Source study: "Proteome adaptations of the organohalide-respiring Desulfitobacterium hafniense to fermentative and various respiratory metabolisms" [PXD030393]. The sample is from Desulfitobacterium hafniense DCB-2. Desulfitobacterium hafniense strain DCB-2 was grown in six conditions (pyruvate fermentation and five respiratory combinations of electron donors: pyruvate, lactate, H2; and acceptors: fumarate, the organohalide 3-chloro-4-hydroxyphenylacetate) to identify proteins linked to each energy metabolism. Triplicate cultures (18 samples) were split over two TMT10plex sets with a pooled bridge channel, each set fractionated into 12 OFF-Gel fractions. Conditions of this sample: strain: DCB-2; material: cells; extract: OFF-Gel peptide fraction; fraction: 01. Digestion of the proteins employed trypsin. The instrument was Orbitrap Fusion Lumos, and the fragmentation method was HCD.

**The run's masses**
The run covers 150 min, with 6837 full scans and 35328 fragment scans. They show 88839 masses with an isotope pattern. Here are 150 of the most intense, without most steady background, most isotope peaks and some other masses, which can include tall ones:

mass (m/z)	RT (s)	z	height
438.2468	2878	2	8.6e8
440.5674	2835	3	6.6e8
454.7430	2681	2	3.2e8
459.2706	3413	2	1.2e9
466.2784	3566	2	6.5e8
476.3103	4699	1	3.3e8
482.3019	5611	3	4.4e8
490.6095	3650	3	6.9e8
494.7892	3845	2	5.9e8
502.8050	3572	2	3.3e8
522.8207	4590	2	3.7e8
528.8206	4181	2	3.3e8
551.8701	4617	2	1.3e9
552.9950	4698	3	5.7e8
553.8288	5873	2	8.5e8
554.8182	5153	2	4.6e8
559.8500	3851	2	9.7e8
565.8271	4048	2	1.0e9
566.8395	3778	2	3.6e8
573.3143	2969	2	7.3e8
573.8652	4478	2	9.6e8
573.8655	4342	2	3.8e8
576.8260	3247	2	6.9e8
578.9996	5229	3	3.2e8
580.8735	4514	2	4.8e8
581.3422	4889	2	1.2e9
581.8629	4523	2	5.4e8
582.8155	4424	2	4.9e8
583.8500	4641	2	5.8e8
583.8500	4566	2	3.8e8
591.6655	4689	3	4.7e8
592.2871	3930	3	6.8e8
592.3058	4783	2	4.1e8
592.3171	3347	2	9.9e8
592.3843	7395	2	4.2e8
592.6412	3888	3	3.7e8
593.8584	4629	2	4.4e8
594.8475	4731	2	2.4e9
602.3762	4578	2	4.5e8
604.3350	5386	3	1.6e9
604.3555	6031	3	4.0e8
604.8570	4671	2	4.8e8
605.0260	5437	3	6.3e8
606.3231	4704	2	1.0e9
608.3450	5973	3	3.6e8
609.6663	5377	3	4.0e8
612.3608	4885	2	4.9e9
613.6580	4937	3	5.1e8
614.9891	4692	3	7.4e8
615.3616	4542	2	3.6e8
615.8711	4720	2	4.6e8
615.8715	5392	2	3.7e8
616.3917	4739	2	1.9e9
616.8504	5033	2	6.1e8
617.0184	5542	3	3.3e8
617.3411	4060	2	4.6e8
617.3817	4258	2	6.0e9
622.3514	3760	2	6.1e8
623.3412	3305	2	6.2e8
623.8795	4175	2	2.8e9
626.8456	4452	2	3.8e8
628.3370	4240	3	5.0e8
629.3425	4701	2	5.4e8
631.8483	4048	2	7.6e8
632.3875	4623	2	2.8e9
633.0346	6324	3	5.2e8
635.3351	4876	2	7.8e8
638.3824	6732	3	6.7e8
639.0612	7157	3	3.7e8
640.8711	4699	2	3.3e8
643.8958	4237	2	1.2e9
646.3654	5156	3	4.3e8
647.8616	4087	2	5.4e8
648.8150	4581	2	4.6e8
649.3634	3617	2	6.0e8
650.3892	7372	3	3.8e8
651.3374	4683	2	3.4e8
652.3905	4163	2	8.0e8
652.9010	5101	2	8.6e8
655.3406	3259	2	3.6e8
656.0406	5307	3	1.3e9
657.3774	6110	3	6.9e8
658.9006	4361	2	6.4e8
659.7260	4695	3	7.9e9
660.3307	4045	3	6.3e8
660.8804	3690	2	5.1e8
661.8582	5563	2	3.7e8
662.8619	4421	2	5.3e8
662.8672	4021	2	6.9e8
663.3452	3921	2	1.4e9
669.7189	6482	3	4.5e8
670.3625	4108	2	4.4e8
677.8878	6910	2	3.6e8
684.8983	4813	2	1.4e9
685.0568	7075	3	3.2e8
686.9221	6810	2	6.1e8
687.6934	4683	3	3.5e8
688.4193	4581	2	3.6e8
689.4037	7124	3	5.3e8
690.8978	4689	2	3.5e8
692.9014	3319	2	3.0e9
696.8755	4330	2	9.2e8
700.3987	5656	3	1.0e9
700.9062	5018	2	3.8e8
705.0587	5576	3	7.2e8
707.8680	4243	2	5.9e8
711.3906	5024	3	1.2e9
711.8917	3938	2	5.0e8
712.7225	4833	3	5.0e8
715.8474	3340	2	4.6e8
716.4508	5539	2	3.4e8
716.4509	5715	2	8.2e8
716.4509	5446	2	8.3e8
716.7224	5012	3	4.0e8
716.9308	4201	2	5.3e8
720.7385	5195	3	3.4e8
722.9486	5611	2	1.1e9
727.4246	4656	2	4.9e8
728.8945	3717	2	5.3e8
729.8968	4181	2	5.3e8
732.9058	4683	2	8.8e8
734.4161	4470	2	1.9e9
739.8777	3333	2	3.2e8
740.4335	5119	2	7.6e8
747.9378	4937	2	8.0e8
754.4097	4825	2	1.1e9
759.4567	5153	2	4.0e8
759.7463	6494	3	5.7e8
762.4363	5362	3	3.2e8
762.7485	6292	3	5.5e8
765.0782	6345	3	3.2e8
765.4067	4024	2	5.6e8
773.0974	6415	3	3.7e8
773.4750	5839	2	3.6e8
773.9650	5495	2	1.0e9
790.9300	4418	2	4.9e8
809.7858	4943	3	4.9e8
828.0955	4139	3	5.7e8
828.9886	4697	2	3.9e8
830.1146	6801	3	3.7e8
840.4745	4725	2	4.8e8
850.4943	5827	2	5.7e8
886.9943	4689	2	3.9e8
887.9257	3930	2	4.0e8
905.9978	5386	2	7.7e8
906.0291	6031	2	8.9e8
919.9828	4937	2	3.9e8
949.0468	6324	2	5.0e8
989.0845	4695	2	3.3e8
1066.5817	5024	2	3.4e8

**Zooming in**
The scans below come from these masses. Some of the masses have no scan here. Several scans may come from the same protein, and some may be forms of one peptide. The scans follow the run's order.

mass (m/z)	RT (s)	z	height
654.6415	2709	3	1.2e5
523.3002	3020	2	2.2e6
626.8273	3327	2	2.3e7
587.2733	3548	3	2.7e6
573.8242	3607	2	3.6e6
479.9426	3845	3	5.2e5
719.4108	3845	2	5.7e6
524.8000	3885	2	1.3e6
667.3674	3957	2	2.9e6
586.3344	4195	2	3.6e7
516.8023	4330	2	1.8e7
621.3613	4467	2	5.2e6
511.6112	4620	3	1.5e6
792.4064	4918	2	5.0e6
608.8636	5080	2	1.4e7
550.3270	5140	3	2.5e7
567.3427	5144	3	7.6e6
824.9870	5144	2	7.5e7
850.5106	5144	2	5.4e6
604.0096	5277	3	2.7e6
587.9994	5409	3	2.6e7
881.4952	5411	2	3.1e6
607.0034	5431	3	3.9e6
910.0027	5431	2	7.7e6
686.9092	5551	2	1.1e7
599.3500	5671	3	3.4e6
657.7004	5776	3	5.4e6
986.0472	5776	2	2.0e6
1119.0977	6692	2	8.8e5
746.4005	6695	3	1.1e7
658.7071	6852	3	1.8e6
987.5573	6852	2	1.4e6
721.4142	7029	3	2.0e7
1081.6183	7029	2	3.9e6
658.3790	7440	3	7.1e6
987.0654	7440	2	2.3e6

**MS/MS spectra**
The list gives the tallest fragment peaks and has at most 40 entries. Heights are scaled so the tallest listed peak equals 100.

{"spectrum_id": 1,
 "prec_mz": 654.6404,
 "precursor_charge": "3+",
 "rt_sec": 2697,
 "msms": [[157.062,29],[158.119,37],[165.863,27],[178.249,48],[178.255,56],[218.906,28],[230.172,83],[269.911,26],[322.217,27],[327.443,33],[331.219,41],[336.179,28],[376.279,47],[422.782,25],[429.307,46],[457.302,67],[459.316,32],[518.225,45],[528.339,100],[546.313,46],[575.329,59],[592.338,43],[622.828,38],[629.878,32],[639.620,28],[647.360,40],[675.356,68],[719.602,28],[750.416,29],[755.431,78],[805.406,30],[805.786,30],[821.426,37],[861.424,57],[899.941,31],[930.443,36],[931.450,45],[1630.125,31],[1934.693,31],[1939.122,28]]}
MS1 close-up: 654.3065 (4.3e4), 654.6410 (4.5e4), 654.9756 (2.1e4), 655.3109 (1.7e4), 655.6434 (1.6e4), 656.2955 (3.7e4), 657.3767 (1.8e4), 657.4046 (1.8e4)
Likeliest peptide: none found

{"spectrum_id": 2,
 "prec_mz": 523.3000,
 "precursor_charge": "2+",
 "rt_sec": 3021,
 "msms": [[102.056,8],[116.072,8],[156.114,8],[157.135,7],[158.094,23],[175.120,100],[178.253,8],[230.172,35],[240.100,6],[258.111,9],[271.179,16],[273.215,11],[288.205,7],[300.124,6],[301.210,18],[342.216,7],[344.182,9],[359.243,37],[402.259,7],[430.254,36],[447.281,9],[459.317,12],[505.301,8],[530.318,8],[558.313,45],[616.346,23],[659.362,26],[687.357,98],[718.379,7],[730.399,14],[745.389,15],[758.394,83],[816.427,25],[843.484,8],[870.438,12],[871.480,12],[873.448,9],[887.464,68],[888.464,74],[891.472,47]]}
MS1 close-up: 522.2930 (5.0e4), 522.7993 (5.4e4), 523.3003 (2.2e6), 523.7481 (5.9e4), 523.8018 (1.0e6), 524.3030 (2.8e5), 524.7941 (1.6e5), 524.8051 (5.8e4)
Likeliest peptide: (tmt)-AEQEALR
P(correct): 99%
Runners-up: nothing close
From: Uncharacterized protein (Dhaf_2753, B8FWG6)
Assigned peaks:
imm. E: 102.056
y1-17: 158.094
y1: 175.120
cleaved tag: 230.172
EQ-18 internal: 240.100
EQ internal: 258.111
y2-17: 271.179
a1: 273.215
y2: 288.205
b1: 301.210
y3-17: 342.216
y3: 359.243
a2: 402.259
b2: 430.254
a3: 530.318
b3: 558.313
y5: 616.346
a4: 659.362
b4: 687.357
a5: 730.399
y6: 745.389
b5: 758.394
a6: 843.484
b6: 871.480

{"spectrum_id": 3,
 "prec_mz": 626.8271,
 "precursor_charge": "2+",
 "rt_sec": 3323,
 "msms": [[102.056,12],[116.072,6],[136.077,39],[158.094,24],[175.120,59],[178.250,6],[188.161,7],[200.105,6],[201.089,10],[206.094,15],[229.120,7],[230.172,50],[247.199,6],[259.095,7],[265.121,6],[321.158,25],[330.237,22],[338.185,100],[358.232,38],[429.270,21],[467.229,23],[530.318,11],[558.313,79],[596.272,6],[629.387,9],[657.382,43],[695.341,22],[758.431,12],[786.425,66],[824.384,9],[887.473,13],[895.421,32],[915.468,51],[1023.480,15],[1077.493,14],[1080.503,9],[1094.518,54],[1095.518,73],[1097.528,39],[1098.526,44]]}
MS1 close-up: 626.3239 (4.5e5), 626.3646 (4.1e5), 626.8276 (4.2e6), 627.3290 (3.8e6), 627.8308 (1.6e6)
Likeliest peptide: (tmt)-QAEVEEYR
P(correct): 99%
Runners-up: nothing close
From: Lon protease (lon, B8FVH1)
Assigned peaks:
imm. E: 102.056
imm. Y: 136.077
y1-17: 158.094
y1: 175.120
AE internal: 201.089
EV internal: 229.120
cleaved tag: 230.172
EE internal: 259.095
y2-17: 321.158
a1: 330.237
y2: 338.185
b1: 358.232
b2: 429.270
y3: 467.229
a3: 530.318
b3: 558.313
y4: 596.272
a4: 629.387
b4: 657.382
y5: 695.341
a5: 758.431
b5: 786.425
y6: 824.384
a6: 887.473
y7: 895.421
b6: 915.468

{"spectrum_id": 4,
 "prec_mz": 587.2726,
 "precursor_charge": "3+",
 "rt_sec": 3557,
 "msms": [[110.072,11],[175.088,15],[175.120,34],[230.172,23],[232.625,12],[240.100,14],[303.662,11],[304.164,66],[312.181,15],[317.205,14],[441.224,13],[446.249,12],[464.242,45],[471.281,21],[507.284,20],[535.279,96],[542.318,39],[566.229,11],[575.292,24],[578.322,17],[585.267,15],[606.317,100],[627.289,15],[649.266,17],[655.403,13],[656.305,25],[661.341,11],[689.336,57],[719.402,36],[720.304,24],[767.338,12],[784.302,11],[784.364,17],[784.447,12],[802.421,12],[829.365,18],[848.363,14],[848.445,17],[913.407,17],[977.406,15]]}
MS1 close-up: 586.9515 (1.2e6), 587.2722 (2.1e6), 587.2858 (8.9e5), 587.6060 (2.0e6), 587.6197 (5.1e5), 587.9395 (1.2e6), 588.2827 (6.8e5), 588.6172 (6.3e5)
Likeliest peptide: (tmt)-SM(ox)AAIEQAMM(diox)DER
P(correct): 45%
Runners-up: (tmt)-SM(ox)AAIEQAM(diox)MDER (confidence 45%)
These differ only in where the modification sits.
From: Lon protease (lon, B8FVH1)
Assigned peaks for the leading candidate:
y1: 175.120
cleaved tag: 230.172
y2: 304.164
b1: 317.205
b2: 464.242
b3-64: 471.281
a3: 507.284
b3: 535.279
b4-64: 542.318
a4: 578.322
b4: 606.317
b5-64: 655.403
b5: 719.402
y6: 784.302
b6-64: 784.447
b6: 848.445

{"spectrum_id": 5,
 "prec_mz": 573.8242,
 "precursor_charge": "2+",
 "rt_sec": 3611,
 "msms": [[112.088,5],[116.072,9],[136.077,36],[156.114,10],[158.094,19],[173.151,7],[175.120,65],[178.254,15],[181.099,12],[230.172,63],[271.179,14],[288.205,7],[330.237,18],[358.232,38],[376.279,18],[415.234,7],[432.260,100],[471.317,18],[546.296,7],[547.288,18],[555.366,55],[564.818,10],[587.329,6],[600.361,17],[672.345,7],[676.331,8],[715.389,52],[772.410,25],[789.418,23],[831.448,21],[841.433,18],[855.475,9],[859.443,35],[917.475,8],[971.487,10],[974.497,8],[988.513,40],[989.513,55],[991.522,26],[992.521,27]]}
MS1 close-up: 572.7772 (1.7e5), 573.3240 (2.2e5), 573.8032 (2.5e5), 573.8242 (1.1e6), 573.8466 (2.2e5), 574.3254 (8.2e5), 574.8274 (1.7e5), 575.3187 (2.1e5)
Likeliest peptide: (tmt)-QIEDGSLR
P(correct): 99%
Runners-up: nothing close
From: Beta sliding clamp (Dhaf_0002, B8FXW7)
Assigned peaks:
imm. R-17: 112.088
y1-17: 158.094
y1: 175.120
cleaved tag: 230.172
y2-17: 271.179
y2: 288.205
a1: 330.237
b1: 358.232
y4-17: 415.234
y4: 432.260
b2: 471.317
y5: 547.288
prec-18^2: 564.818
b3: 600.361
y6: 676.331
b4: 715.389
b5: 772.410
y7: 789.418
a6: 831.448
b6-18: 841.433
b6: 859.443

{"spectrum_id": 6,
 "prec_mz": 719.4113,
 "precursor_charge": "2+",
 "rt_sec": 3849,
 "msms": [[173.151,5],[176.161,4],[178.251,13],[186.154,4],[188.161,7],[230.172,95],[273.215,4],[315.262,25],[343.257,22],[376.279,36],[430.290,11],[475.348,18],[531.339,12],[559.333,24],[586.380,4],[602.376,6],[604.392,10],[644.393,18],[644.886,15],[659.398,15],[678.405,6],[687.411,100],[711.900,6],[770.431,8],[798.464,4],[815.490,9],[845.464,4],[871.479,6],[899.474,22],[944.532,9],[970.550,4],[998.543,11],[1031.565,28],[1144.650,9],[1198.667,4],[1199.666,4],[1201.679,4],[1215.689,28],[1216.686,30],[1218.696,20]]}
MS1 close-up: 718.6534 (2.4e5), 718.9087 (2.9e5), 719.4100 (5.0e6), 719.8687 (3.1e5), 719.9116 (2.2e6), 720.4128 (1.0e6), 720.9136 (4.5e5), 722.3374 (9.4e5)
Likeliest peptide: (tmt)-ISEQM(ox)EVK(tmt)
P(correct): 99%
Runners-up: nothing close
From: Beta sliding clamp (Dhaf_0002, B8FXW7)
Assigned peaks:
cleaved tag: 230.172
a1: 315.262
b1: 343.257
y1: 376.279
b2: 430.290
y2: 475.348
a3: 531.339
b3: 559.333
y3-18: 586.380
y3: 604.392
prec-64^2: 687.411
b5-64: 770.431
y5-64: 815.490
b6-64: 899.474
y6-64: 944.532
b7-64: 998.543
y7-64: 1031.565

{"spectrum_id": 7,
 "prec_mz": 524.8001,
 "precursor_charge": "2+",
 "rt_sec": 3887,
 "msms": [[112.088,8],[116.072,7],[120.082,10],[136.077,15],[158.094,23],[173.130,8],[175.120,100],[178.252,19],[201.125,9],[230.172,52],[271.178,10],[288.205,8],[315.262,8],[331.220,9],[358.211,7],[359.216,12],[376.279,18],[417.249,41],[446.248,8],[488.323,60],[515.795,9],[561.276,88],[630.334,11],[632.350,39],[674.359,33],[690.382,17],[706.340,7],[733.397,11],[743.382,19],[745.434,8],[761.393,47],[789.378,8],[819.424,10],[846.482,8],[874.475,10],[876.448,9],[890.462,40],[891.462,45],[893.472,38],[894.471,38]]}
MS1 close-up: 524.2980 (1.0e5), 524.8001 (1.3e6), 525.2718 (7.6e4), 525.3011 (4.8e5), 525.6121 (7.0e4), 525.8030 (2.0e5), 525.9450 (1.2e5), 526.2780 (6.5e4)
Likeliest peptide: (tmt)-ESDLSLR
P(correct): 99%
Runners-up: nothing close
From: Beta sliding clamp (Dhaf_0002, B8FXW7)
Assigned peaks:
imm. R-17: 112.088
y1-17: 158.094
LS-28 internal: 173.130
y1: 175.120
LS internal: 201.125
cleaved tag: 230.172
y2-17: 271.178
y2: 288.205
a1: 331.220
y3-17: 358.211
b1: 359.216
b2: 446.248
y4: 488.323
prec-18^2: 515.795
b3: 561.276
b4: 674.359
y6: 690.382
a5: 733.397
b5-18: 743.382
b5: 761.393
a6: 846.482
b6: 874.475

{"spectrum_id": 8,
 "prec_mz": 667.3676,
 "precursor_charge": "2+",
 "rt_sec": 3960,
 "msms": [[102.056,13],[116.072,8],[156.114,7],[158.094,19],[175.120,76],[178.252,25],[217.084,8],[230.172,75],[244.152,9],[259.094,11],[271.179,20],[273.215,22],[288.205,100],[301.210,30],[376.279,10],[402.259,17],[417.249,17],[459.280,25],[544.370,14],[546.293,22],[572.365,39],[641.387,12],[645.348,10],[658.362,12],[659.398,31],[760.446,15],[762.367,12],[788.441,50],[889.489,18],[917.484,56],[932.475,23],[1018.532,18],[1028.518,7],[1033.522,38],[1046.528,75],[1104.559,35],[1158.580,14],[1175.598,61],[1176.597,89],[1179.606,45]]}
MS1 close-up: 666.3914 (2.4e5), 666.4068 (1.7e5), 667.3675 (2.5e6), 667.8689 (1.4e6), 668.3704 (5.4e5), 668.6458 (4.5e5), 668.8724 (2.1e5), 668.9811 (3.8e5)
Likeliest peptide: (tmt)-ATGLSEEEIR
P(correct): 99%
Runners-up: nothing close
From: Putative transposase YhgA family protein (Dhaf_3166, B8G1D6)
Assigned peaks:
imm. E: 102.056
y1-17: 158.094
y1: 175.120
SE internal: 217.084
cleaved tag: 230.172
EE internal: 259.094
y2-17: 271.179
a1: 273.215
y2: 288.205
b1: 301.210
b2: 402.259
y3: 417.249
b3: 459.280
a4: 544.370
y4: 546.293
b4: 572.365
b5-18: 641.387
prec-18^2: 658.362
b5: 659.398
a6: 760.446
y6: 762.367
b6: 788.441
a7: 889.489
b7: 917.484
y8: 932.475
a8: 1018.532
b8-18: 1028.518
y9: 1033.522
b8: 1046.528

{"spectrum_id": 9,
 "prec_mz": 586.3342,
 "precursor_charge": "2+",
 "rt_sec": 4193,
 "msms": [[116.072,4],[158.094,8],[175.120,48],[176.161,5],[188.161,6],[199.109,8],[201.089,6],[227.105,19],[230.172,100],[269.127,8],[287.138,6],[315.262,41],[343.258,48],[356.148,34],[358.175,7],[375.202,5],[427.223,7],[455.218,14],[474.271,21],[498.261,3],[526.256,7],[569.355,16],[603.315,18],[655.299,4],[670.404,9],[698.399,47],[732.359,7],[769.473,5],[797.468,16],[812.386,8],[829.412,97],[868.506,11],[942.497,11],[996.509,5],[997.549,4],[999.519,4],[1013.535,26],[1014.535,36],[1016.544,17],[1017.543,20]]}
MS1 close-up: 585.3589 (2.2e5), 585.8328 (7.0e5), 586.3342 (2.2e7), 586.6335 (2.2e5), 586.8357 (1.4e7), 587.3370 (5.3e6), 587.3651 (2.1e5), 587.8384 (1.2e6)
Likeliest peptide: (tmt)-LPEEVAER
P(correct): 99%
Runners-up: nothing close
From: Lon protease (lon, B8FVH1)
Assigned peaks:
y1-17: 158.094
y1: 175.120
PE-28 internal: 199.109
AE internal: 201.089
PE internal: 227.105
cleaved tag: 230.172
y2-17: 287.138
a1: 315.262
b1: 343.258
PEE internal: 356.148
y3-17: 358.175
y3: 375.202
PEEV internal: 455.218
y4: 474.271
PEEVA internal: 526.256
b3: 569.355
y5: 603.315
PEEVAE internal: 655.299
a4: 670.404
b4: 698.399
y6: 732.359
a5: 769.473
b5: 797.468
y7-17: 812.386
y7: 829.412
b6: 868.506
b7: 997.549

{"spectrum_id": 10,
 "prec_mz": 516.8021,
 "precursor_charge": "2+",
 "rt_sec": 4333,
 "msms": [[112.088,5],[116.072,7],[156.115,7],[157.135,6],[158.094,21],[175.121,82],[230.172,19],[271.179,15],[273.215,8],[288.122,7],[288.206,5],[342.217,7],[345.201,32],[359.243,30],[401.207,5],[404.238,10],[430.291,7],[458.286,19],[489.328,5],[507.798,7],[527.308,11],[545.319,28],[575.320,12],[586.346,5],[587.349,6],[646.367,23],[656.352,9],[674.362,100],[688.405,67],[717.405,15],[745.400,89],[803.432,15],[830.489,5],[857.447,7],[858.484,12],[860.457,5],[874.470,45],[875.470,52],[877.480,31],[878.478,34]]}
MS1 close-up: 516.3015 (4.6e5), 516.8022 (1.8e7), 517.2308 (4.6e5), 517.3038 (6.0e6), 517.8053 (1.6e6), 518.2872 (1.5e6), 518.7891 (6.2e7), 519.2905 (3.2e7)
Likeliest peptide: (tmt)-DLSEALR
P(correct): 99%
Runners-up: nothing close
From: AAA ATPase central domain protein (Dhaf_2759, B8FWH2)
Assigned peaks:
imm. R-17: 112.088
y1-17: 158.094
y1: 175.121
cleaved tag: 230.172
y2-17: 271.179
SEA internal: 288.122
y2: 288.206
y3-17: 342.217
b1: 345.201
y3: 359.243
LSEA internal: 401.207
a2: 430.291
b2: 458.286
prec-18^2: 507.798
b3-18: 527.308
b3: 545.319
y5: 575.320
a4: 646.367
b4-18: 656.352
b4: 674.362
y6: 688.405
a5: 717.405
b5: 745.400
a6: 830.489
b6: 858.484

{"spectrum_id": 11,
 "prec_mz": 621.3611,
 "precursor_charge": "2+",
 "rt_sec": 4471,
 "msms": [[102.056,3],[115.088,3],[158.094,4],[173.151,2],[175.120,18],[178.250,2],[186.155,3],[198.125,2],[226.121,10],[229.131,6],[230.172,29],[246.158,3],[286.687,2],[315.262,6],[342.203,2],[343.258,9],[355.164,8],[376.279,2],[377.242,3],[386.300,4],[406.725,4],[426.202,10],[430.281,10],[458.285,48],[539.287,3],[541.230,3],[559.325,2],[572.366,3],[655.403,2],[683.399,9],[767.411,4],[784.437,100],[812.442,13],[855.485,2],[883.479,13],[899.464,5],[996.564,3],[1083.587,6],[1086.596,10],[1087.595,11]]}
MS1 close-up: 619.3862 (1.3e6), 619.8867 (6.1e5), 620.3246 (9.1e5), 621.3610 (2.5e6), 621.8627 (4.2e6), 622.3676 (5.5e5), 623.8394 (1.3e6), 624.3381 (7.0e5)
Likeliest peptide: (tmt)-LDPQEAIAR
P(correct): 99%
Runners-up: nothing close
From: ABC3 transporter permease C-terminal domain-containing protein (Dhaf_3474, B8FQ31)
Assigned peaks:
imm. E: 102.056
y1-17: 158.094
y1: 175.120
PQ-28 internal: 198.125
PQ internal: 226.121
y2-17: 229.131
cleaved tag: 230.172
y2: 246.158
a1: 315.262
b1: 343.258
PQE internal: 355.164
PQEA internal: 426.202
y4: 430.281
b2: 458.285
PQEAI internal: 539.287
y5: 559.325
a4: 655.403
b4: 683.399
y7-17: 767.411
y7: 784.437
b5: 812.442
a6: 855.485
b6: 883.479
y8: 899.464
b7: 996.564

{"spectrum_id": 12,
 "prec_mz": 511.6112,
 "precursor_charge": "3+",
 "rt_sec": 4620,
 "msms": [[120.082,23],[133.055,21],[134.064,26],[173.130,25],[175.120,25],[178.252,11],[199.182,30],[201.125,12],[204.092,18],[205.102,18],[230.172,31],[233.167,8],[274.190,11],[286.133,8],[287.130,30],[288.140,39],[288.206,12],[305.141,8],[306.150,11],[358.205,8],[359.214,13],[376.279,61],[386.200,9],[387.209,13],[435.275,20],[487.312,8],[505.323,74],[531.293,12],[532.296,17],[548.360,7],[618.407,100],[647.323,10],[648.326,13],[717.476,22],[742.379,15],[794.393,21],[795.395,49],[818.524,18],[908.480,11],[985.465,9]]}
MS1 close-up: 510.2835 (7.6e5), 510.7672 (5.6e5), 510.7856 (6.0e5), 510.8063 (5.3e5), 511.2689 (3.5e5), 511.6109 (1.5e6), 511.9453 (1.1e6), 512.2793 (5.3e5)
Likeliest peptide: LLRDEDENLFIR
P(correct): 90%
Runners-up: nothing close
From: Beta sliding clamp (Dhaf_0002, B8FXW7)
Assigned peaks:
imm. F: 120.082
y1: 175.120
a2: 199.182
y2: 288.206
y3: 435.275
y4: 548.360
b6: 742.379
b8: 985.465

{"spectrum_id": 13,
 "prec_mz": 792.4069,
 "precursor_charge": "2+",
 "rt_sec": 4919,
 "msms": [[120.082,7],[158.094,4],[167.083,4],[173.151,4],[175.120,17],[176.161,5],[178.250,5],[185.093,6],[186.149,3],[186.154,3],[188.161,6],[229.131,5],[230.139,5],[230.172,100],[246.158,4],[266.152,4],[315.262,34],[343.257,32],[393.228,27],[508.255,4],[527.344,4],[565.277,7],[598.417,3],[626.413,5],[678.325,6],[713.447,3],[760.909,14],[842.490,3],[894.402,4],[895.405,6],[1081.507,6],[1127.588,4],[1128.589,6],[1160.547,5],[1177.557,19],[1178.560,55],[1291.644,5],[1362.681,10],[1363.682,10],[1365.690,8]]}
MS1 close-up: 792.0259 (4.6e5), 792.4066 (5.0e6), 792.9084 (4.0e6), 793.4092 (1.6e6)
Likeliest peptide: (tmt)-LPSVSESM(ox)DFAR
P(correct): 99%
Runners-up: nothing close
From: AAA ATPase central domain protein (Dhaf_2759, B8FWH2)
Assigned peaks:
imm. F: 120.082
y1-17: 158.094
y1: 175.120
y2-17: 229.131
cleaved tag: 230.172
y2: 246.158
a1: 315.262
b1: 343.257
y3: 393.228
y4: 508.255
b3: 527.344
a4: 598.417
b4: 626.413
y6-64: 678.325
b5: 713.447
b6: 842.490
y8-64: 894.402
b9-64: 1127.588
y11-64: 1177.557

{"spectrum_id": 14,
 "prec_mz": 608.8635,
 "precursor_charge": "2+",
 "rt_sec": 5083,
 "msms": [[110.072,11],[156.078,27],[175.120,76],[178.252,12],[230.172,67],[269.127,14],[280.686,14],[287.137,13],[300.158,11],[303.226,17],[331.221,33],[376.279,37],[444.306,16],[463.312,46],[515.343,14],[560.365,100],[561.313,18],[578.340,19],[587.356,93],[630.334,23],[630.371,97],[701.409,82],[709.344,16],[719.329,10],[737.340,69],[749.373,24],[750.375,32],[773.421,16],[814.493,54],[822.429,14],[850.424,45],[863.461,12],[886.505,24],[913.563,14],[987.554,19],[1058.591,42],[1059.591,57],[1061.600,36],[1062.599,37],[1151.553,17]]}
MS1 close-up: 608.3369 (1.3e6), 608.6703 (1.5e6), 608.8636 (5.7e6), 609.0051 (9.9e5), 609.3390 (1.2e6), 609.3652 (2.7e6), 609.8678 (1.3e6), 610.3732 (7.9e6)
Likeliest peptide: (tmt)-TLADALVER
P(correct): 99%
Runners-up: nothing close
From: Septicolysin (Dhaf_3591, B8FQS1)
Assigned peaks:
y1: 175.120
cleaved tag: 230.172
y2-17: 287.137
LAD internal: 300.158
a1: 303.226
b1: 331.221
b2: 444.306
b3: 515.343
y5: 587.356
b4: 630.371
b5: 701.409
y7: 773.421
b6: 814.493
y8: 886.505
b7: 913.563

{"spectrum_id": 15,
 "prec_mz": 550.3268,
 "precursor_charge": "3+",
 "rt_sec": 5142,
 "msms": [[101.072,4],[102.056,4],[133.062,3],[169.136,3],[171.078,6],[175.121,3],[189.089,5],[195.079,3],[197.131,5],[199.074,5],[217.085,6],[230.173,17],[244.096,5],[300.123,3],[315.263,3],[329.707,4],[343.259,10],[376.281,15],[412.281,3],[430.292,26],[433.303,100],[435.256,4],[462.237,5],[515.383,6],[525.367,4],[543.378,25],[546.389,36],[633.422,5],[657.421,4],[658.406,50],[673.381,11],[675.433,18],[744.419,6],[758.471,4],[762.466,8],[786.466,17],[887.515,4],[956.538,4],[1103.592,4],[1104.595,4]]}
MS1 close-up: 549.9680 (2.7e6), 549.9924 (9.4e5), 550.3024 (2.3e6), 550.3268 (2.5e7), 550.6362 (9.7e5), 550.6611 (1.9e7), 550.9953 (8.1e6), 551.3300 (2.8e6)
Likeliest peptide: (tmt)-LSIDQTSELGK(tmt)
P(correct): 99%
Runners-up: nothing close
From: Beta sliding clamp (Dhaf_0002, B8FXW7)
Assigned peaks:
imm. Q: 101.072
imm. E: 102.056
TS-18 internal: 171.078
TS internal: 189.089
SE-18 internal: 199.074
SE internal: 217.085
cleaved tag: 230.173
DQ internal: 244.096
a1: 315.263
y4-17^2: 329.707
b1: 343.259
y1: 376.281
b2-18: 412.281
b2: 430.292
y2: 433.303
a3: 515.383
b3-18: 525.367
b3: 543.378
y3: 546.389
y4-18: 657.421
b4: 658.406
y4: 675.433
a5: 758.471
y5: 762.466
b5: 786.466
b6: 887.515
b7-18: 956.538
b8: 1103.592
b8 isotope: 1104.595

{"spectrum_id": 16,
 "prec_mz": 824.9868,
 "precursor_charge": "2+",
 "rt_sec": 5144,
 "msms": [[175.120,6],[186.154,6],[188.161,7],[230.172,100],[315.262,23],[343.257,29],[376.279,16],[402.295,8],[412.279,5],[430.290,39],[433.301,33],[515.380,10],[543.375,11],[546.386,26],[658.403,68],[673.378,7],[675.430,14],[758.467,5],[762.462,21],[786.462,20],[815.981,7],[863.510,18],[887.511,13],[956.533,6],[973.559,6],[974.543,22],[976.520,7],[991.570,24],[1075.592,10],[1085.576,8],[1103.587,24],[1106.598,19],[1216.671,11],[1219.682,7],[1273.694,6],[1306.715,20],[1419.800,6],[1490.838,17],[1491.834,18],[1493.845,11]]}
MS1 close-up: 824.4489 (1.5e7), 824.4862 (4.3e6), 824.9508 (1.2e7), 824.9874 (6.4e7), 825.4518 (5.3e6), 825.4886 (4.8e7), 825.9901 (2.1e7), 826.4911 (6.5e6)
The same neutral mass as scan 15, in a different charge state and at about the same time. Shared peaks include that scan's b5, b6, b8, y1, y2, y3, y4 and y5.
Likeliest peptide: (tmt)-LSIDQTSELGK(tmt)
P(correct): 99%
Runners-up: nothing close
From: Beta sliding clamp (Dhaf_0002, B8FXW7)
Assigned peaks:
cleaved tag: 230.172
a1: 315.262
b1: 343.257
y1: 376.279
a2: 402.295
b2-18: 412.279
b2: 430.290
y2: 433.301
a3: 515.380
b3: 543.375
y3: 546.386
b4: 658.403
y4: 675.430
a5: 758.467
y5: 762.462
b5: 786.462
prec-18^2: 815.981
y6: 863.510
b6: 887.511
b7-18: 956.533
y7-18: 973.559
b7: 974.543
y7: 991.570
a8: 1075.592
b8-18: 1085.576
b8: 1103.587
y8: 1106.598
b9: 1216.671
y9: 1219.682
b10: 1273.694
y10: 1306.715

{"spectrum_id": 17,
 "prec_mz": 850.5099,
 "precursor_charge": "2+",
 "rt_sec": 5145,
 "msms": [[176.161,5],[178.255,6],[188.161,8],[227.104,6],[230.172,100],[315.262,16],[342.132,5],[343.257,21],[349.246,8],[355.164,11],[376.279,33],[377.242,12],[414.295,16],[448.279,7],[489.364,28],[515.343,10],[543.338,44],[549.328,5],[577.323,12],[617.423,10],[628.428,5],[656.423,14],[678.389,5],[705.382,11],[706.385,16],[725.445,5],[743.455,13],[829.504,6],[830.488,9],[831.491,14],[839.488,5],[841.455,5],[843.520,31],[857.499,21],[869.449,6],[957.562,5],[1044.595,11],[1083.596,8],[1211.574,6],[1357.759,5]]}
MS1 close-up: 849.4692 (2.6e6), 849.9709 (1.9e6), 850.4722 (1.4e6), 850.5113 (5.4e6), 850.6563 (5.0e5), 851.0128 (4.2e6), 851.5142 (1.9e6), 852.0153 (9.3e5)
Likeliest peptide: (tmt)-IAEISNPEQIK(tmt)
P(correct): 99%
Runners-up: nothing close
From: Beta sliding clamp (Dhaf_0002, B8FXW7)
Assigned peaks:
PE internal: 227.104
cleaved tag: 230.172
a1: 315.262
b1: 343.257
PEQ internal: 355.164
y1: 376.279
b2: 414.295
y2: 489.364
a3: 515.343
b3: 543.338
y3: 617.423
a4: 628.428
b4: 656.423
b5-18: 725.445
b5: 743.455
a6: 829.504
b6-18: 839.488
y5: 843.520
b6: 857.499
y6: 957.562
y7: 1044.595
b8: 1083.596
y10: 1357.759

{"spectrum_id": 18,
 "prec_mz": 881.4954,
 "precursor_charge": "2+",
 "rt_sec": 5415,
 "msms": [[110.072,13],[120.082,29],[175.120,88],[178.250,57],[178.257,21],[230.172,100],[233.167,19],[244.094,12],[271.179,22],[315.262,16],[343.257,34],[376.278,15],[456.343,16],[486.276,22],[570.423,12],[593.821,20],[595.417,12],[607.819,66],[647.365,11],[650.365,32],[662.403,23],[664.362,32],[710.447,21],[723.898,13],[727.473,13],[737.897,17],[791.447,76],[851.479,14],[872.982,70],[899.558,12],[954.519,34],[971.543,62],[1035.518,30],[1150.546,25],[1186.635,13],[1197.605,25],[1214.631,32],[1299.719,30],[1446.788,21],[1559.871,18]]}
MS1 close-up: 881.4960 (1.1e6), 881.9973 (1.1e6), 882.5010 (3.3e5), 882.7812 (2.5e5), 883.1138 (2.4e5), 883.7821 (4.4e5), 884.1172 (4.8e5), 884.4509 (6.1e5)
Compared with scan 12, the neutral mass is about 229.16 Da heavier. Shared peaks include that scan's y1. Shifted by that mass: that scan's b6 to 971.543, b8 to 1214.631.
Likeliest peptide: (tmt)-LLRDEDENLFIR
P(correct): 99%
Runners-up: nothing close
From: Beta sliding clamp (Dhaf_0002, B8FXW7)
Assigned peaks:
imm. F: 120.082
y1: 175.120
cleaved tag: 230.172
EN internal: 244.094
y2-17: 271.179
a1: 315.262
b1: 343.257
b2: 456.343
b6^2: 486.276
b3-17: 595.417
b8^2: 607.819
y5: 662.403
b9^2: 664.362
b4-17: 710.447
b4: 727.473
b10^2: 737.897
y6: 791.447
prec-17^2: 872.982
b6-17: 954.519
b6: 971.543
y8: 1035.518
y9: 1150.546
a8: 1186.635
b8-17: 1197.605
b8: 1214.631

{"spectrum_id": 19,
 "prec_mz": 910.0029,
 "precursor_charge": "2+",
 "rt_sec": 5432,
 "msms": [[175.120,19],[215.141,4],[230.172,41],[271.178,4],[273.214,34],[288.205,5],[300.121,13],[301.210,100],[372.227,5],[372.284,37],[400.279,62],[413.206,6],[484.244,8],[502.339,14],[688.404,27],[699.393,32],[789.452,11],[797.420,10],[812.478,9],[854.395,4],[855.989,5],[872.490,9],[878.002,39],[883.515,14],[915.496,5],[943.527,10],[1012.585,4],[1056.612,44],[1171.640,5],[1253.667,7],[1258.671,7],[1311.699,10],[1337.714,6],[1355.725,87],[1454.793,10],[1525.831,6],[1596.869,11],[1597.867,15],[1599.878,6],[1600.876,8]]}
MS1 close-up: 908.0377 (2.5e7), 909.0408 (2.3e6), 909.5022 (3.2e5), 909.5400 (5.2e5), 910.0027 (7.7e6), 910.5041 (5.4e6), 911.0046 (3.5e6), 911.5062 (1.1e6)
Likeliest peptide: (tmt)-AVPSDLAM(ox)TGEITLR
P(correct): 99%
Runners-up: nothing close
From: Lon protease (lon, B8FVH1)
Assigned peaks:
y1: 175.120
IT internal: 215.141
cleaved tag: 230.172
y2-17: 271.178
a1: 273.214
y2: 288.205
PSD internal: 300.121
b1: 301.210
y3-17: 372.227
a2: 372.284
b2: 400.279
PSDL internal: 413.206
PSDLA internal: 484.244
y4: 502.339
y6: 688.404
b5: 699.393
y7: 789.452
b6: 812.478
y8-64: 872.490
prec-64^2: 878.002
b7: 883.515
y9-64: 943.527
y10-64: 1056.612
y11-64: 1171.640
b11-64: 1253.667
y12-64: 1258.671
y13-64: 1355.725
y14-64: 1454.793

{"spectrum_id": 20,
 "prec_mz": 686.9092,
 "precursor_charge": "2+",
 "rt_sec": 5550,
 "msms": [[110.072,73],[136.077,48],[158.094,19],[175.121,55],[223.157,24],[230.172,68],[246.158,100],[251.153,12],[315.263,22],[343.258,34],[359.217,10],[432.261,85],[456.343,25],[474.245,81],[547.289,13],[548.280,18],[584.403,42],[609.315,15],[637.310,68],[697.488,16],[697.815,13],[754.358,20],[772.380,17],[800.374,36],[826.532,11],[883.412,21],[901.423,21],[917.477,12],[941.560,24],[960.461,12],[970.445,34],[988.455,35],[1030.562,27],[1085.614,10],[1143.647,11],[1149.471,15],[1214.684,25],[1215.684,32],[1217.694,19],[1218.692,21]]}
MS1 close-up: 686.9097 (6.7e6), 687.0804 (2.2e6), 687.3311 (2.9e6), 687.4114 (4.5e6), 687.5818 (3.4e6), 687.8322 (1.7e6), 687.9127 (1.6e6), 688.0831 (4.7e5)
Compared with scan 5, this peptide measures about 226.17 Da heavier. Shared peaks include that scan's y1, y4 and y5. Shifted by that mass: that scan's b1 to 584.403 (b3 here), b2 to 697.488 (b4 here), b3 to 826.532 (b5 here), b4 to 941.560 (b6 here), b6 to 1085.614 (b8 here).
Likeliest peptide: (tmt)-LLQIEDGSLR
P(correct): 99%
Runners-up: nothing close
From: Beta sliding clamp (Dhaf_0002, B8FXW7)
Assigned peaks:
y1-17: 158.094
y1: 175.121
cleaved tag: 230.172
a1: 315.263
b1: 343.258
y4: 432.261
b2: 456.343
y5: 547.289
b3: 584.403
b4: 697.488
b5: 826.532
y8: 917.477
b6: 941.560
y9: 1030.562
b8: 1085.614

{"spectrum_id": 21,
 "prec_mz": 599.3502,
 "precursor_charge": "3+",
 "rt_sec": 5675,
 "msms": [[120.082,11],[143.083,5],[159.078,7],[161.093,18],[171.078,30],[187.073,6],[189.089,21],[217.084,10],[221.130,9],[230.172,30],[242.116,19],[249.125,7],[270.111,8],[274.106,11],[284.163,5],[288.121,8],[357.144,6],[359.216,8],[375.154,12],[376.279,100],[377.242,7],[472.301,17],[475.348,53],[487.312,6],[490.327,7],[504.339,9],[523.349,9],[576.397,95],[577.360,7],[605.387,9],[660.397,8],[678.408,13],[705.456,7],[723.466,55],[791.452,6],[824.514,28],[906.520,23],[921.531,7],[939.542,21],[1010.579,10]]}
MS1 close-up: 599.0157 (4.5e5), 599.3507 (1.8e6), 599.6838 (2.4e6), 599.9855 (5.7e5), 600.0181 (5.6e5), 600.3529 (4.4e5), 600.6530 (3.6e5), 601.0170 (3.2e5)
Likeliest peptide: (tmt)-FISTIDVGETQK(tmt)
P(correct): 99%
Runners-up: nothing close
From: Septicolysin (Dhaf_3591, B8FQS1)
Assigned peaks:
imm. F: 120.082
cleaved tag: 230.172
GET-18 internal: 270.111
GET internal: 288.121
y1: 376.279
b1: 377.242
y2-17: 487.312
b2: 490.327
y2: 504.339
b3: 577.360
y3: 605.387
b4-18: 660.397
b4: 678.408
y5: 791.452
b6: 906.520

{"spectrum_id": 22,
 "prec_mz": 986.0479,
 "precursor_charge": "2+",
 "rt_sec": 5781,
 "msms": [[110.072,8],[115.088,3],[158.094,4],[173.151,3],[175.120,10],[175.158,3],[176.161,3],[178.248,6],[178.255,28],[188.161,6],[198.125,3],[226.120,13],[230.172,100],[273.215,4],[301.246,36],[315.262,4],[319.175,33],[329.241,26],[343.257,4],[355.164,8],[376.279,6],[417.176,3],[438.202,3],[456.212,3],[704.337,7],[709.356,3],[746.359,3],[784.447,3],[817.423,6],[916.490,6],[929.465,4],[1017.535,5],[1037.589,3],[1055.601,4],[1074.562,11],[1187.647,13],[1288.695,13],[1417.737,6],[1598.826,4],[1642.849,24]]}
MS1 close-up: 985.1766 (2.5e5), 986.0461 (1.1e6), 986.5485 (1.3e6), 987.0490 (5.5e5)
Likeliest peptide: (tmt)-VPQETLGTVLGVNDSGR
P(correct): 99%
Runners-up: nothing close
From: Lon protease (lon, B8FVH1)
Assigned peaks:
y1-17: 158.094
y1: 175.120
PQ-28 internal: 198.125
PQ internal: 226.120
cleaved tag: 230.172
a1: 301.246
y3: 319.175
b1: 329.241
PQE internal: 355.164
y4-17: 417.176
PQET internal: 456.212
y7: 704.337
b5: 784.447
y8: 817.423
y9: 916.490
y10: 1017.535
b8-18: 1037.589
b8: 1055.601
y11: 1074.562
y12: 1187.647
y13: 1288.695
y14: 1417.737
y16: 1642.849

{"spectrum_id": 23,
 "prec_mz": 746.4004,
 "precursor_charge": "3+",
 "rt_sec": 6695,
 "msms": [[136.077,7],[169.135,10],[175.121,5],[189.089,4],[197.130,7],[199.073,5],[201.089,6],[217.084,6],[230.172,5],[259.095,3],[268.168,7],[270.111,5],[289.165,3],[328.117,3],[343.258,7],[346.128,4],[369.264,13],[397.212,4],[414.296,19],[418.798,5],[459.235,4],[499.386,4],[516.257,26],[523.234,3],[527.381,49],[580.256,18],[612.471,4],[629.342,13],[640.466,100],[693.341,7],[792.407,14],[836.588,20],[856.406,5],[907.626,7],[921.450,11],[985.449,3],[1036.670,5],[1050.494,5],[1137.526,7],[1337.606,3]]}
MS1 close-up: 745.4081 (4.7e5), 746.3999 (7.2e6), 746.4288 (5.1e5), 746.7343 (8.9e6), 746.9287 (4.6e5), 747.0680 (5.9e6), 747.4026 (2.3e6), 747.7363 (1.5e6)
Likeliest peptide: (tmt)-IALLPVAESEEYLGSM(ox)NR
P(correct): 99%
Runners-up: nothing close
From: Lon protease (lon, B8FVH1)
Assigned peaks:
imm. Y: 136.077
PV-28 internal: 169.135
y1: 175.121
ES-28 internal: 189.089
PV internal: 197.130
ES-18 internal: 199.073
AE internal: 201.089
ES internal: 217.084
cleaved tag: 230.172
EE internal: 259.095
PVA internal: 268.168
y2: 289.165
ESE-18 internal: 328.117
b1: 343.258
ESE internal: 346.128
PVAE internal: 397.212
b2: 414.296
y4-64: 459.235
a3: 499.386
y5-64: 516.257
y4: 523.234
b3: 527.381
y5: 580.256
a4: 612.471
y6-64: 629.342
b4: 640.466
y6: 693.341
y7-64: 792.407
b6: 836.588
y7: 856.406
b7: 907.626
y8-64: 921.450
y8: 985.449
b8: 1036.670
y9-64: 1050.494
y10-64: 1137.526
y12-64: 1337.606

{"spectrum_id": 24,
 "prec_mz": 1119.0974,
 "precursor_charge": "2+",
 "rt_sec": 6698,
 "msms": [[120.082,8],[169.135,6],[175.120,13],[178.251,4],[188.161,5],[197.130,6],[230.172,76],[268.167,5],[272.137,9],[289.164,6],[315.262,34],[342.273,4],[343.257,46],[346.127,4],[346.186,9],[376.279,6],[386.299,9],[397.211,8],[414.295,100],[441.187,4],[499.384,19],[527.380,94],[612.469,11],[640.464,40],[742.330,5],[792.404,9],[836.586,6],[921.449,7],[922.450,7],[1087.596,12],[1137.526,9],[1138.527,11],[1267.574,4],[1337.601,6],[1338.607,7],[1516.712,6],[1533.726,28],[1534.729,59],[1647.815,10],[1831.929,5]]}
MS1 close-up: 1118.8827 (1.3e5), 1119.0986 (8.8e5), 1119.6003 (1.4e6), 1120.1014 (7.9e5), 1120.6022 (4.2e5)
Same neutral mass as scan 23, at another charge and at about the same time. Shared peaks include that scan's b1, b2, b3, b4, b6, y1 and y2.
Likeliest peptide: (tmt)-IALLPVAESEEYLGSM(ox)NR
P(correct): 90%
Runners-up: nothing close
From: Lon protease (lon, B8FVH1)
Assigned peaks:
PV-28 internal: 169.135
y1: 175.120
PV internal: 197.130
cleaved tag: 230.172
PVA internal: 268.167
y2-17: 272.137
y2: 289.164
a1: 315.262
b1: 343.257
ESE internal: 346.127
a2: 386.299
PVAE internal: 397.211
b2: 414.295
a3: 499.384
b3: 527.380
a4: 612.469
b4: 640.464
y13-17^2: 742.330
y7-64: 792.404
b6: 836.586
y8-64: 921.449
y8-64 isotope: 922.450
y10-64: 1137.526
y10-64 isotope: 1138.527
y12-64: 1337.601
y12-64 isotope: 1338.607
y14-64: 1533.726

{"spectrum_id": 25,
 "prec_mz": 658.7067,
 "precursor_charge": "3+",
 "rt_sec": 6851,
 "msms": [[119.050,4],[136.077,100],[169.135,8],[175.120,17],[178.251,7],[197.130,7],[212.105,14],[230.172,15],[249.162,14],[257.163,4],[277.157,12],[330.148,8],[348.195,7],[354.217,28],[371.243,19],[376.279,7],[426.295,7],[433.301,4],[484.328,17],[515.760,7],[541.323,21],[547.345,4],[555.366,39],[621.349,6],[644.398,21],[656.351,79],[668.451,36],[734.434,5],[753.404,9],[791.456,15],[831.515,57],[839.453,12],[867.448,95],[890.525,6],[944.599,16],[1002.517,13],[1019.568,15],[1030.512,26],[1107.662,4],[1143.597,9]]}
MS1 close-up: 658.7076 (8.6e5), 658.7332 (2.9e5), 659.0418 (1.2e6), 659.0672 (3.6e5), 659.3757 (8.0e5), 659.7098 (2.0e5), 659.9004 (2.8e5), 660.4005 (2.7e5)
Likeliest peptide: (tmt)-PVDDPNYLYLALPVR
P(correct): 99%
Runners-up: nothing close
From: Beta sliding clamp (Dhaf_0002, B8FXW7)
Assigned peaks:
imm. Y: 136.077
PV-28 internal: 169.135
y1: 175.120
PV internal: 197.130
PN internal: 212.105
cleaved tag: 230.172
YL-28 internal: 249.162
y2-17: 257.163
YL internal: 277.157
YLA internal: 348.195
y3-17: 354.217
y3: 371.243
b2: 426.295
y4: 484.328
b3: 541.323
y5: 555.366
b4: 656.351
y6: 668.451
b5: 753.404
y7: 831.515
a6: 839.453
b6: 867.448
y8: 944.599
a7: 1002.517
b7: 1030.512
y9: 1107.662
b8: 1143.597

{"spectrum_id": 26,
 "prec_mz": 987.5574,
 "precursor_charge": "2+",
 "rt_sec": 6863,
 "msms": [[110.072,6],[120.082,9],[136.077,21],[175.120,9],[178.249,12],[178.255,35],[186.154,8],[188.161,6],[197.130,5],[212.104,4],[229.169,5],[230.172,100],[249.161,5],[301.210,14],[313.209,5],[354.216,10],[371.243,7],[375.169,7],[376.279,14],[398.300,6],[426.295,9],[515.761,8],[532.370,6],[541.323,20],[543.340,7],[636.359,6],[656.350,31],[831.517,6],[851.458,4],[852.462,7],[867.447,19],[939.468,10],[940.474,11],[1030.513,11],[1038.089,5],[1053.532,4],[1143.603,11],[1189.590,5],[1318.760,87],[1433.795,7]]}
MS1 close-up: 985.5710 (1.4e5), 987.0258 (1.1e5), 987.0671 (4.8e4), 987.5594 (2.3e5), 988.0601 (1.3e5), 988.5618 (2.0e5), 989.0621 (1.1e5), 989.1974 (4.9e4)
Same neutral mass as scan 25, in a different charge state and at about the same time. Shared peaks include scan 25's b3, b4, b6, b7, b8, y1, y3 and y7.
Likeliest peptide: (tmt)-PVDDPNYLYLALPVR
P(correct): 99%
Runners-up: nothing close
From: Beta sliding clamp (Dhaf_0002, B8FXW7)
Assigned peaks:
imm. Y: 136.077
y1: 175.120
PV internal: 197.130
PN internal: 212.104
cleaved tag: 230.172
y3-17: 354.216
y3: 371.243
PNY internal: 375.169
a2: 398.300
b2: 426.295
b3: 541.323
b4: 656.350
y7: 831.517
b6: 867.447
b7: 1030.513
b8: 1143.603
y11: 1318.760
y12: 1433.795

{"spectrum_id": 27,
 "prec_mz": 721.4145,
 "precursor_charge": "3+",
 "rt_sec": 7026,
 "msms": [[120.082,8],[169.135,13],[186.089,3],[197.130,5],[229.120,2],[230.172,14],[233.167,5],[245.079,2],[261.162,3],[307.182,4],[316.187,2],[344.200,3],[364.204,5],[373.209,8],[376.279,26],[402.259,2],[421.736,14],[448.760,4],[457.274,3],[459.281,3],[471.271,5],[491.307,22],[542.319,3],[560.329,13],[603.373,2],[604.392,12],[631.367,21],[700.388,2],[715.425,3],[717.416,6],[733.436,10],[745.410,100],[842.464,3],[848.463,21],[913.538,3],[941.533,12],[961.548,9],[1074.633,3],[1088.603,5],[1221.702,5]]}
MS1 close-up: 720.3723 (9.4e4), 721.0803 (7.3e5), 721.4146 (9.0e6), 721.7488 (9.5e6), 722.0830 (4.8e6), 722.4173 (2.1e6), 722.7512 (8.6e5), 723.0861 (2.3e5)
Likeliest peptide: (tmt)-TAGTANPVFLLDEIDK(tmt)
P(correct): 99%
Runners-up: nothing close
From: Lon protease (lon, B8FVH1)
Assigned peaks:
imm. F: 120.082
PV-28 internal: 169.135
AN internal: 186.089
PV internal: 197.130
LD internal: 229.120
cleaved tag: 230.172
FL-28 internal: 233.167
DE internal: 245.079
FL internal: 261.162
PVF internal: 344.200
y1: 376.279
b2: 402.259
b3: 459.281
y2: 491.307
b4-18: 542.319
b4: 560.329
a5: 603.373
y3: 604.392
b5: 631.367
y4-18: 715.425
a6: 717.416
y4: 733.436
b6: 745.410
b7: 842.464
y5: 848.463
a8: 913.538
b8: 941.533
y6: 961.548
y7: 1074.633
b9: 1088.603
y8: 1221.702

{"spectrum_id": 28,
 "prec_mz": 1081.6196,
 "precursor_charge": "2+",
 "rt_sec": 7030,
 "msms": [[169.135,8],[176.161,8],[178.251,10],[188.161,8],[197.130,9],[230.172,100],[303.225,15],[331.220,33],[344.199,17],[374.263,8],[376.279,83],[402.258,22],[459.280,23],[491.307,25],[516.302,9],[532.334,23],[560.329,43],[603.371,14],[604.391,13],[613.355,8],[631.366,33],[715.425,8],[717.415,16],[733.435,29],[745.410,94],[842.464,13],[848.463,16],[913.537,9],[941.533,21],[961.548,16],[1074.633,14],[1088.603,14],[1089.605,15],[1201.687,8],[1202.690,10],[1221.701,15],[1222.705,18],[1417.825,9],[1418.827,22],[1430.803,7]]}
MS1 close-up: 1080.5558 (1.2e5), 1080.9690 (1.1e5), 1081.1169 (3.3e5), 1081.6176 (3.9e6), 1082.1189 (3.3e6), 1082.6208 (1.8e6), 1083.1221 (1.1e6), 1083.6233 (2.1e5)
Same neutral mass as scan 27, at another charge and at about the same time. Recurring here: scan 27's y1, y2, y3, y4, y5, y6, y7 and y8.
Likeliest peptide: (tmt)-TAGTANPVFLLDEIDK(tmt)
P(correct): 99%
Runners-up: nothing close
From: Lon protease (lon, B8FVH1)
Assigned peaks:
PV-28 internal: 169.135
PV internal: 197.130
cleaved tag: 230.172
a1: 303.225
b1: 331.220
PVF internal: 344.199
a2: 374.263
y1: 376.279
b2: 402.258
b3: 459.280
y2: 491.307
a4: 532.334
b4: 560.329
a5: 603.371
y3: 604.391
b5-18: 613.355
b5: 631.366
y4-18: 715.425
a6: 717.415
y4: 733.435
b6: 745.410
b7: 842.464
y5: 848.463
a8: 913.537
b8: 941.533
y6: 961.548
y7: 1074.633
b9: 1088.603
b9 isotope: 1089.605
b10: 1201.687
b10 isotope: 1202.690
y8: 1221.701
y8 isotope: 1222.705
y10: 1417.825

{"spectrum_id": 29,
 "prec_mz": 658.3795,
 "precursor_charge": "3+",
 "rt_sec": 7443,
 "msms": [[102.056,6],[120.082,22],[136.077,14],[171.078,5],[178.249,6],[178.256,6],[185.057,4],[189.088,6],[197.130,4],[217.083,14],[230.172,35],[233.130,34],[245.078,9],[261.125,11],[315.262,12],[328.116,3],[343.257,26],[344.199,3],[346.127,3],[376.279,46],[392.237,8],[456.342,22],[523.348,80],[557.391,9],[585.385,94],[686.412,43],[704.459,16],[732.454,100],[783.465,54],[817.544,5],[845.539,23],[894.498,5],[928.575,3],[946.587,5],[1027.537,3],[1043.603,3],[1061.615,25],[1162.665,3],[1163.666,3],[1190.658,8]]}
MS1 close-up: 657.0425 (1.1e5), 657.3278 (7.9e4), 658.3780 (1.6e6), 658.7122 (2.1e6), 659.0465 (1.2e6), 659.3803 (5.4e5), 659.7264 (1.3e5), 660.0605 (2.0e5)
Likeliest peptide: (tmt)-ILEFITDEPYFK(tmt)
P(correct): 99%
Runners-up: nothing close
From: Lon protease (lon, B8FVH1)
Assigned peaks:
imm. E: 102.056
imm. F: 120.082
imm. Y: 136.077
TD-28 internal: 189.088
TD internal: 217.083
cleaved tag: 230.172
PY-28 internal: 233.130
DE internal: 245.078
PY internal: 261.125
a1: 315.262
TDE-18 internal: 328.116
b1: 343.257
TDE internal: 346.127
y1: 376.279
y4^2: 392.237
b2: 456.342
y2: 523.348
a3: 557.391
b3: 585.385
y3: 686.412
a4: 704.459
b4: 732.454
y4: 783.465
a5: 817.544
b5: 845.539
y5-18: 894.498
b6-18: 928.575
b6: 946.587
y6: 1027.537
b7-18: 1043.603
b7: 1061.615
a8: 1162.665
a8 isotope: 1163.666
b8: 1190.658

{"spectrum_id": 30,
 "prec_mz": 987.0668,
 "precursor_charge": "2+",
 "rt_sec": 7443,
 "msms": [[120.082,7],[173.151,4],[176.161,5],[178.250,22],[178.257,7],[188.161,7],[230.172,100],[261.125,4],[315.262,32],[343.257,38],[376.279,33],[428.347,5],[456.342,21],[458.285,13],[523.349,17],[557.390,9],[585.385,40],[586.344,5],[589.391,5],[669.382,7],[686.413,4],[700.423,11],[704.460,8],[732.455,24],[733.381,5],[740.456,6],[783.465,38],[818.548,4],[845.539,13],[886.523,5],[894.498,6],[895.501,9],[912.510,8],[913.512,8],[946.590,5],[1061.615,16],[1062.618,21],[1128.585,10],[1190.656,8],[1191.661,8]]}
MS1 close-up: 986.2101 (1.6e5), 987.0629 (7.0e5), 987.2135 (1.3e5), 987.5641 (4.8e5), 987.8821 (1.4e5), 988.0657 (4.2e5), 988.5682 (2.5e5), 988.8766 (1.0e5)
Same neutral mass as scan 29, in a different charge state and at about the same time. The peaks in common include scan 29's b5, b6, b7, b8, y1, y2, y3 and y4.
Likeliest peptide: (tmt)-ILEFITDEPYFK(tmt)
P(correct): 99%
Runners-up: nothing close
From: Lon protease (lon, B8FVH1)
Assigned peaks:
imm. F: 120.082
cleaved tag: 230.172
PY internal: 261.125
a1: 315.262
b1: 343.257
y1: 376.279
a2: 428.347
b2: 456.342
y2: 523.349
a3: 557.390
b3: 585.385
y3-17: 669.382
y3: 686.413
a4: 704.460
b4: 732.455
y4: 783.465
b5: 845.539
y5-18: 894.498
y5: 912.510
y5 isotope: 913.512
b6: 946.590
b7: 1061.615
b7 isotope: 1062.618
y7: 1128.585
b8: 1190.656
b8 isotope: 1191.661

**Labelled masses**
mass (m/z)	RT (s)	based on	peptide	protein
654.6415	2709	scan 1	no label	-
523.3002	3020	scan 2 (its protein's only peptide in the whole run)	(tmt)-AEQEALR	Uncharacterized protein (B8FWG6) (rests on one peptide)
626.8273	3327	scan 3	(tmt)-QAEVEEYR	lon
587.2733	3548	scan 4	(tmt)-SM(ox)AAIEQAMM(diox)DER (site uncertain)	lon
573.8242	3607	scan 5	(tmt)-QIEDGSLR	Beta sliding clamp (B8FXW7)
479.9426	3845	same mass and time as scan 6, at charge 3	(tmt)-ISEQM(ox)EVK(tmt)	Beta sliding clamp (B8FXW7)
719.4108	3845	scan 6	(tmt)-ISEQM(ox)EVK(tmt)	Beta sliding clamp (B8FXW7)
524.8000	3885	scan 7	(tmt)-ESDLSLR	Beta sliding clamp (B8FXW7)
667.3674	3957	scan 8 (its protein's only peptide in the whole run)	(tmt)-ATGLSEEEIR	Putative transposase YhgA family protein (B8G1D6) (rests on one peptide)
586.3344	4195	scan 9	(tmt)-LPEEVAER	lon
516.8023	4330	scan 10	(tmt)-DLSEALR	AAA ATPase central domain protein (B8FWH2)
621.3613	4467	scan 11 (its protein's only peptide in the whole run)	(tmt)-LDPQEAIAR	ABC3 transporter permease C-terminal domain-containing protein (B8FQ31) (rests on one peptide)
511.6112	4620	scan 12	LLRDEDENLFIR	Beta sliding clamp (B8FXW7)
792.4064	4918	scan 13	(tmt)-LPSVSESM(ox)DFAR	AAA ATPase central domain protein (B8FWH2)
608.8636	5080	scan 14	(tmt)-TLADALVER	Septicolysin (B8FQS1)
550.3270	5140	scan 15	(tmt)-LSIDQTSELGK(tmt)	Beta sliding clamp (B8FXW7)
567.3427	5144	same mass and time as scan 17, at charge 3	(tmt)-IAEISNPEQIK(tmt)	Beta sliding clamp (B8FXW7)
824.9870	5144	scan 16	(tmt)-LSIDQTSELGK(tmt)	Beta sliding clamp (B8FXW7)
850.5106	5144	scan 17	(tmt)-IAEISNPEQIK(tmt)	Beta sliding clamp (B8FXW7)
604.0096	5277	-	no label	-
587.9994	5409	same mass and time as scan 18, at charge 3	(tmt)-LLRDEDENLFIR	Beta sliding clamp (B8FXW7)
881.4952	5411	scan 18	(tmt)-LLRDEDENLFIR	Beta sliding clamp (B8FXW7)
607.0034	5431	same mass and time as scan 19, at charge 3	(tmt)-AVPSDLAM(ox)TGEITLR	lon
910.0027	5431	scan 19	(tmt)-AVPSDLAM(ox)TGEITLR	lon
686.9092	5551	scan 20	(tmt)-LLQIEDGSLR	Beta sliding clamp (B8FXW7)
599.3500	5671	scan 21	(tmt)-FISTIDVGETQK(tmt)	Septicolysin (B8FQS1)
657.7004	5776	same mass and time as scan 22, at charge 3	(tmt)-VPQETLGTVLGVNDSGR	lon
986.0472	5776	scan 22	(tmt)-VPQETLGTVLGVNDSGR	lon
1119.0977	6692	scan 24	(tmt)-IALLPVAESEEYLGSM(ox)NR	lon
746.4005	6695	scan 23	(tmt)-IALLPVAESEEYLGSM(ox)NR	lon
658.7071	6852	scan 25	(tmt)-PVDDPNYLYLALPVR	Beta sliding clamp (B8FXW7)
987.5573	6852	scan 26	(tmt)-PVDDPNYLYLALPVR	Beta sliding clamp (B8FXW7)
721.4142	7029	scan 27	(tmt)-TAGTANPVFLLDEIDK(tmt)	lon
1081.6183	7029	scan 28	(tmt)-TAGTANPVFLLDEIDK(tmt)	lon
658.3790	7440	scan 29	(tmt)-ILEFITDEPYFK(tmt)	lon
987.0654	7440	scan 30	(tmt)-ILEFITDEPYFK(tmt)	lon

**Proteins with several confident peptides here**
- Scans 3, 4, 9, 19, 22, 23, 24, 27, 28, 29 and 30: 8 peptides of Lon protease (lon, B8FVH1). These scans cover residues 32-44, 96-107, 145-161, 245-252, 260-267, 409-424, 693-707 and 766-783 of its 804 residues.
- Scans 5, 6, 7, 12, 15, 16, 17, 18, 20, 25 and 26: 8 peptides of Beta sliding clamp (Dhaf_0002, B8FXW7). These scans cover residues 101-107, 157-166, 179-189, 205-216, 291-309 and 351-365 of its 367 residues.
- Scans 10 and 13: 2 peptides of AAA ATPase central domain protein (Dhaf_2759, B8FWH2). These scans cover residues 176-182 and 232-243 of its 292 residues.
- Scans 14 and 21: 2 peptides of Septicolysin (Dhaf_3591, B8FQS1). These scans cover residues 75-83 and 114-125 of its 152 residues.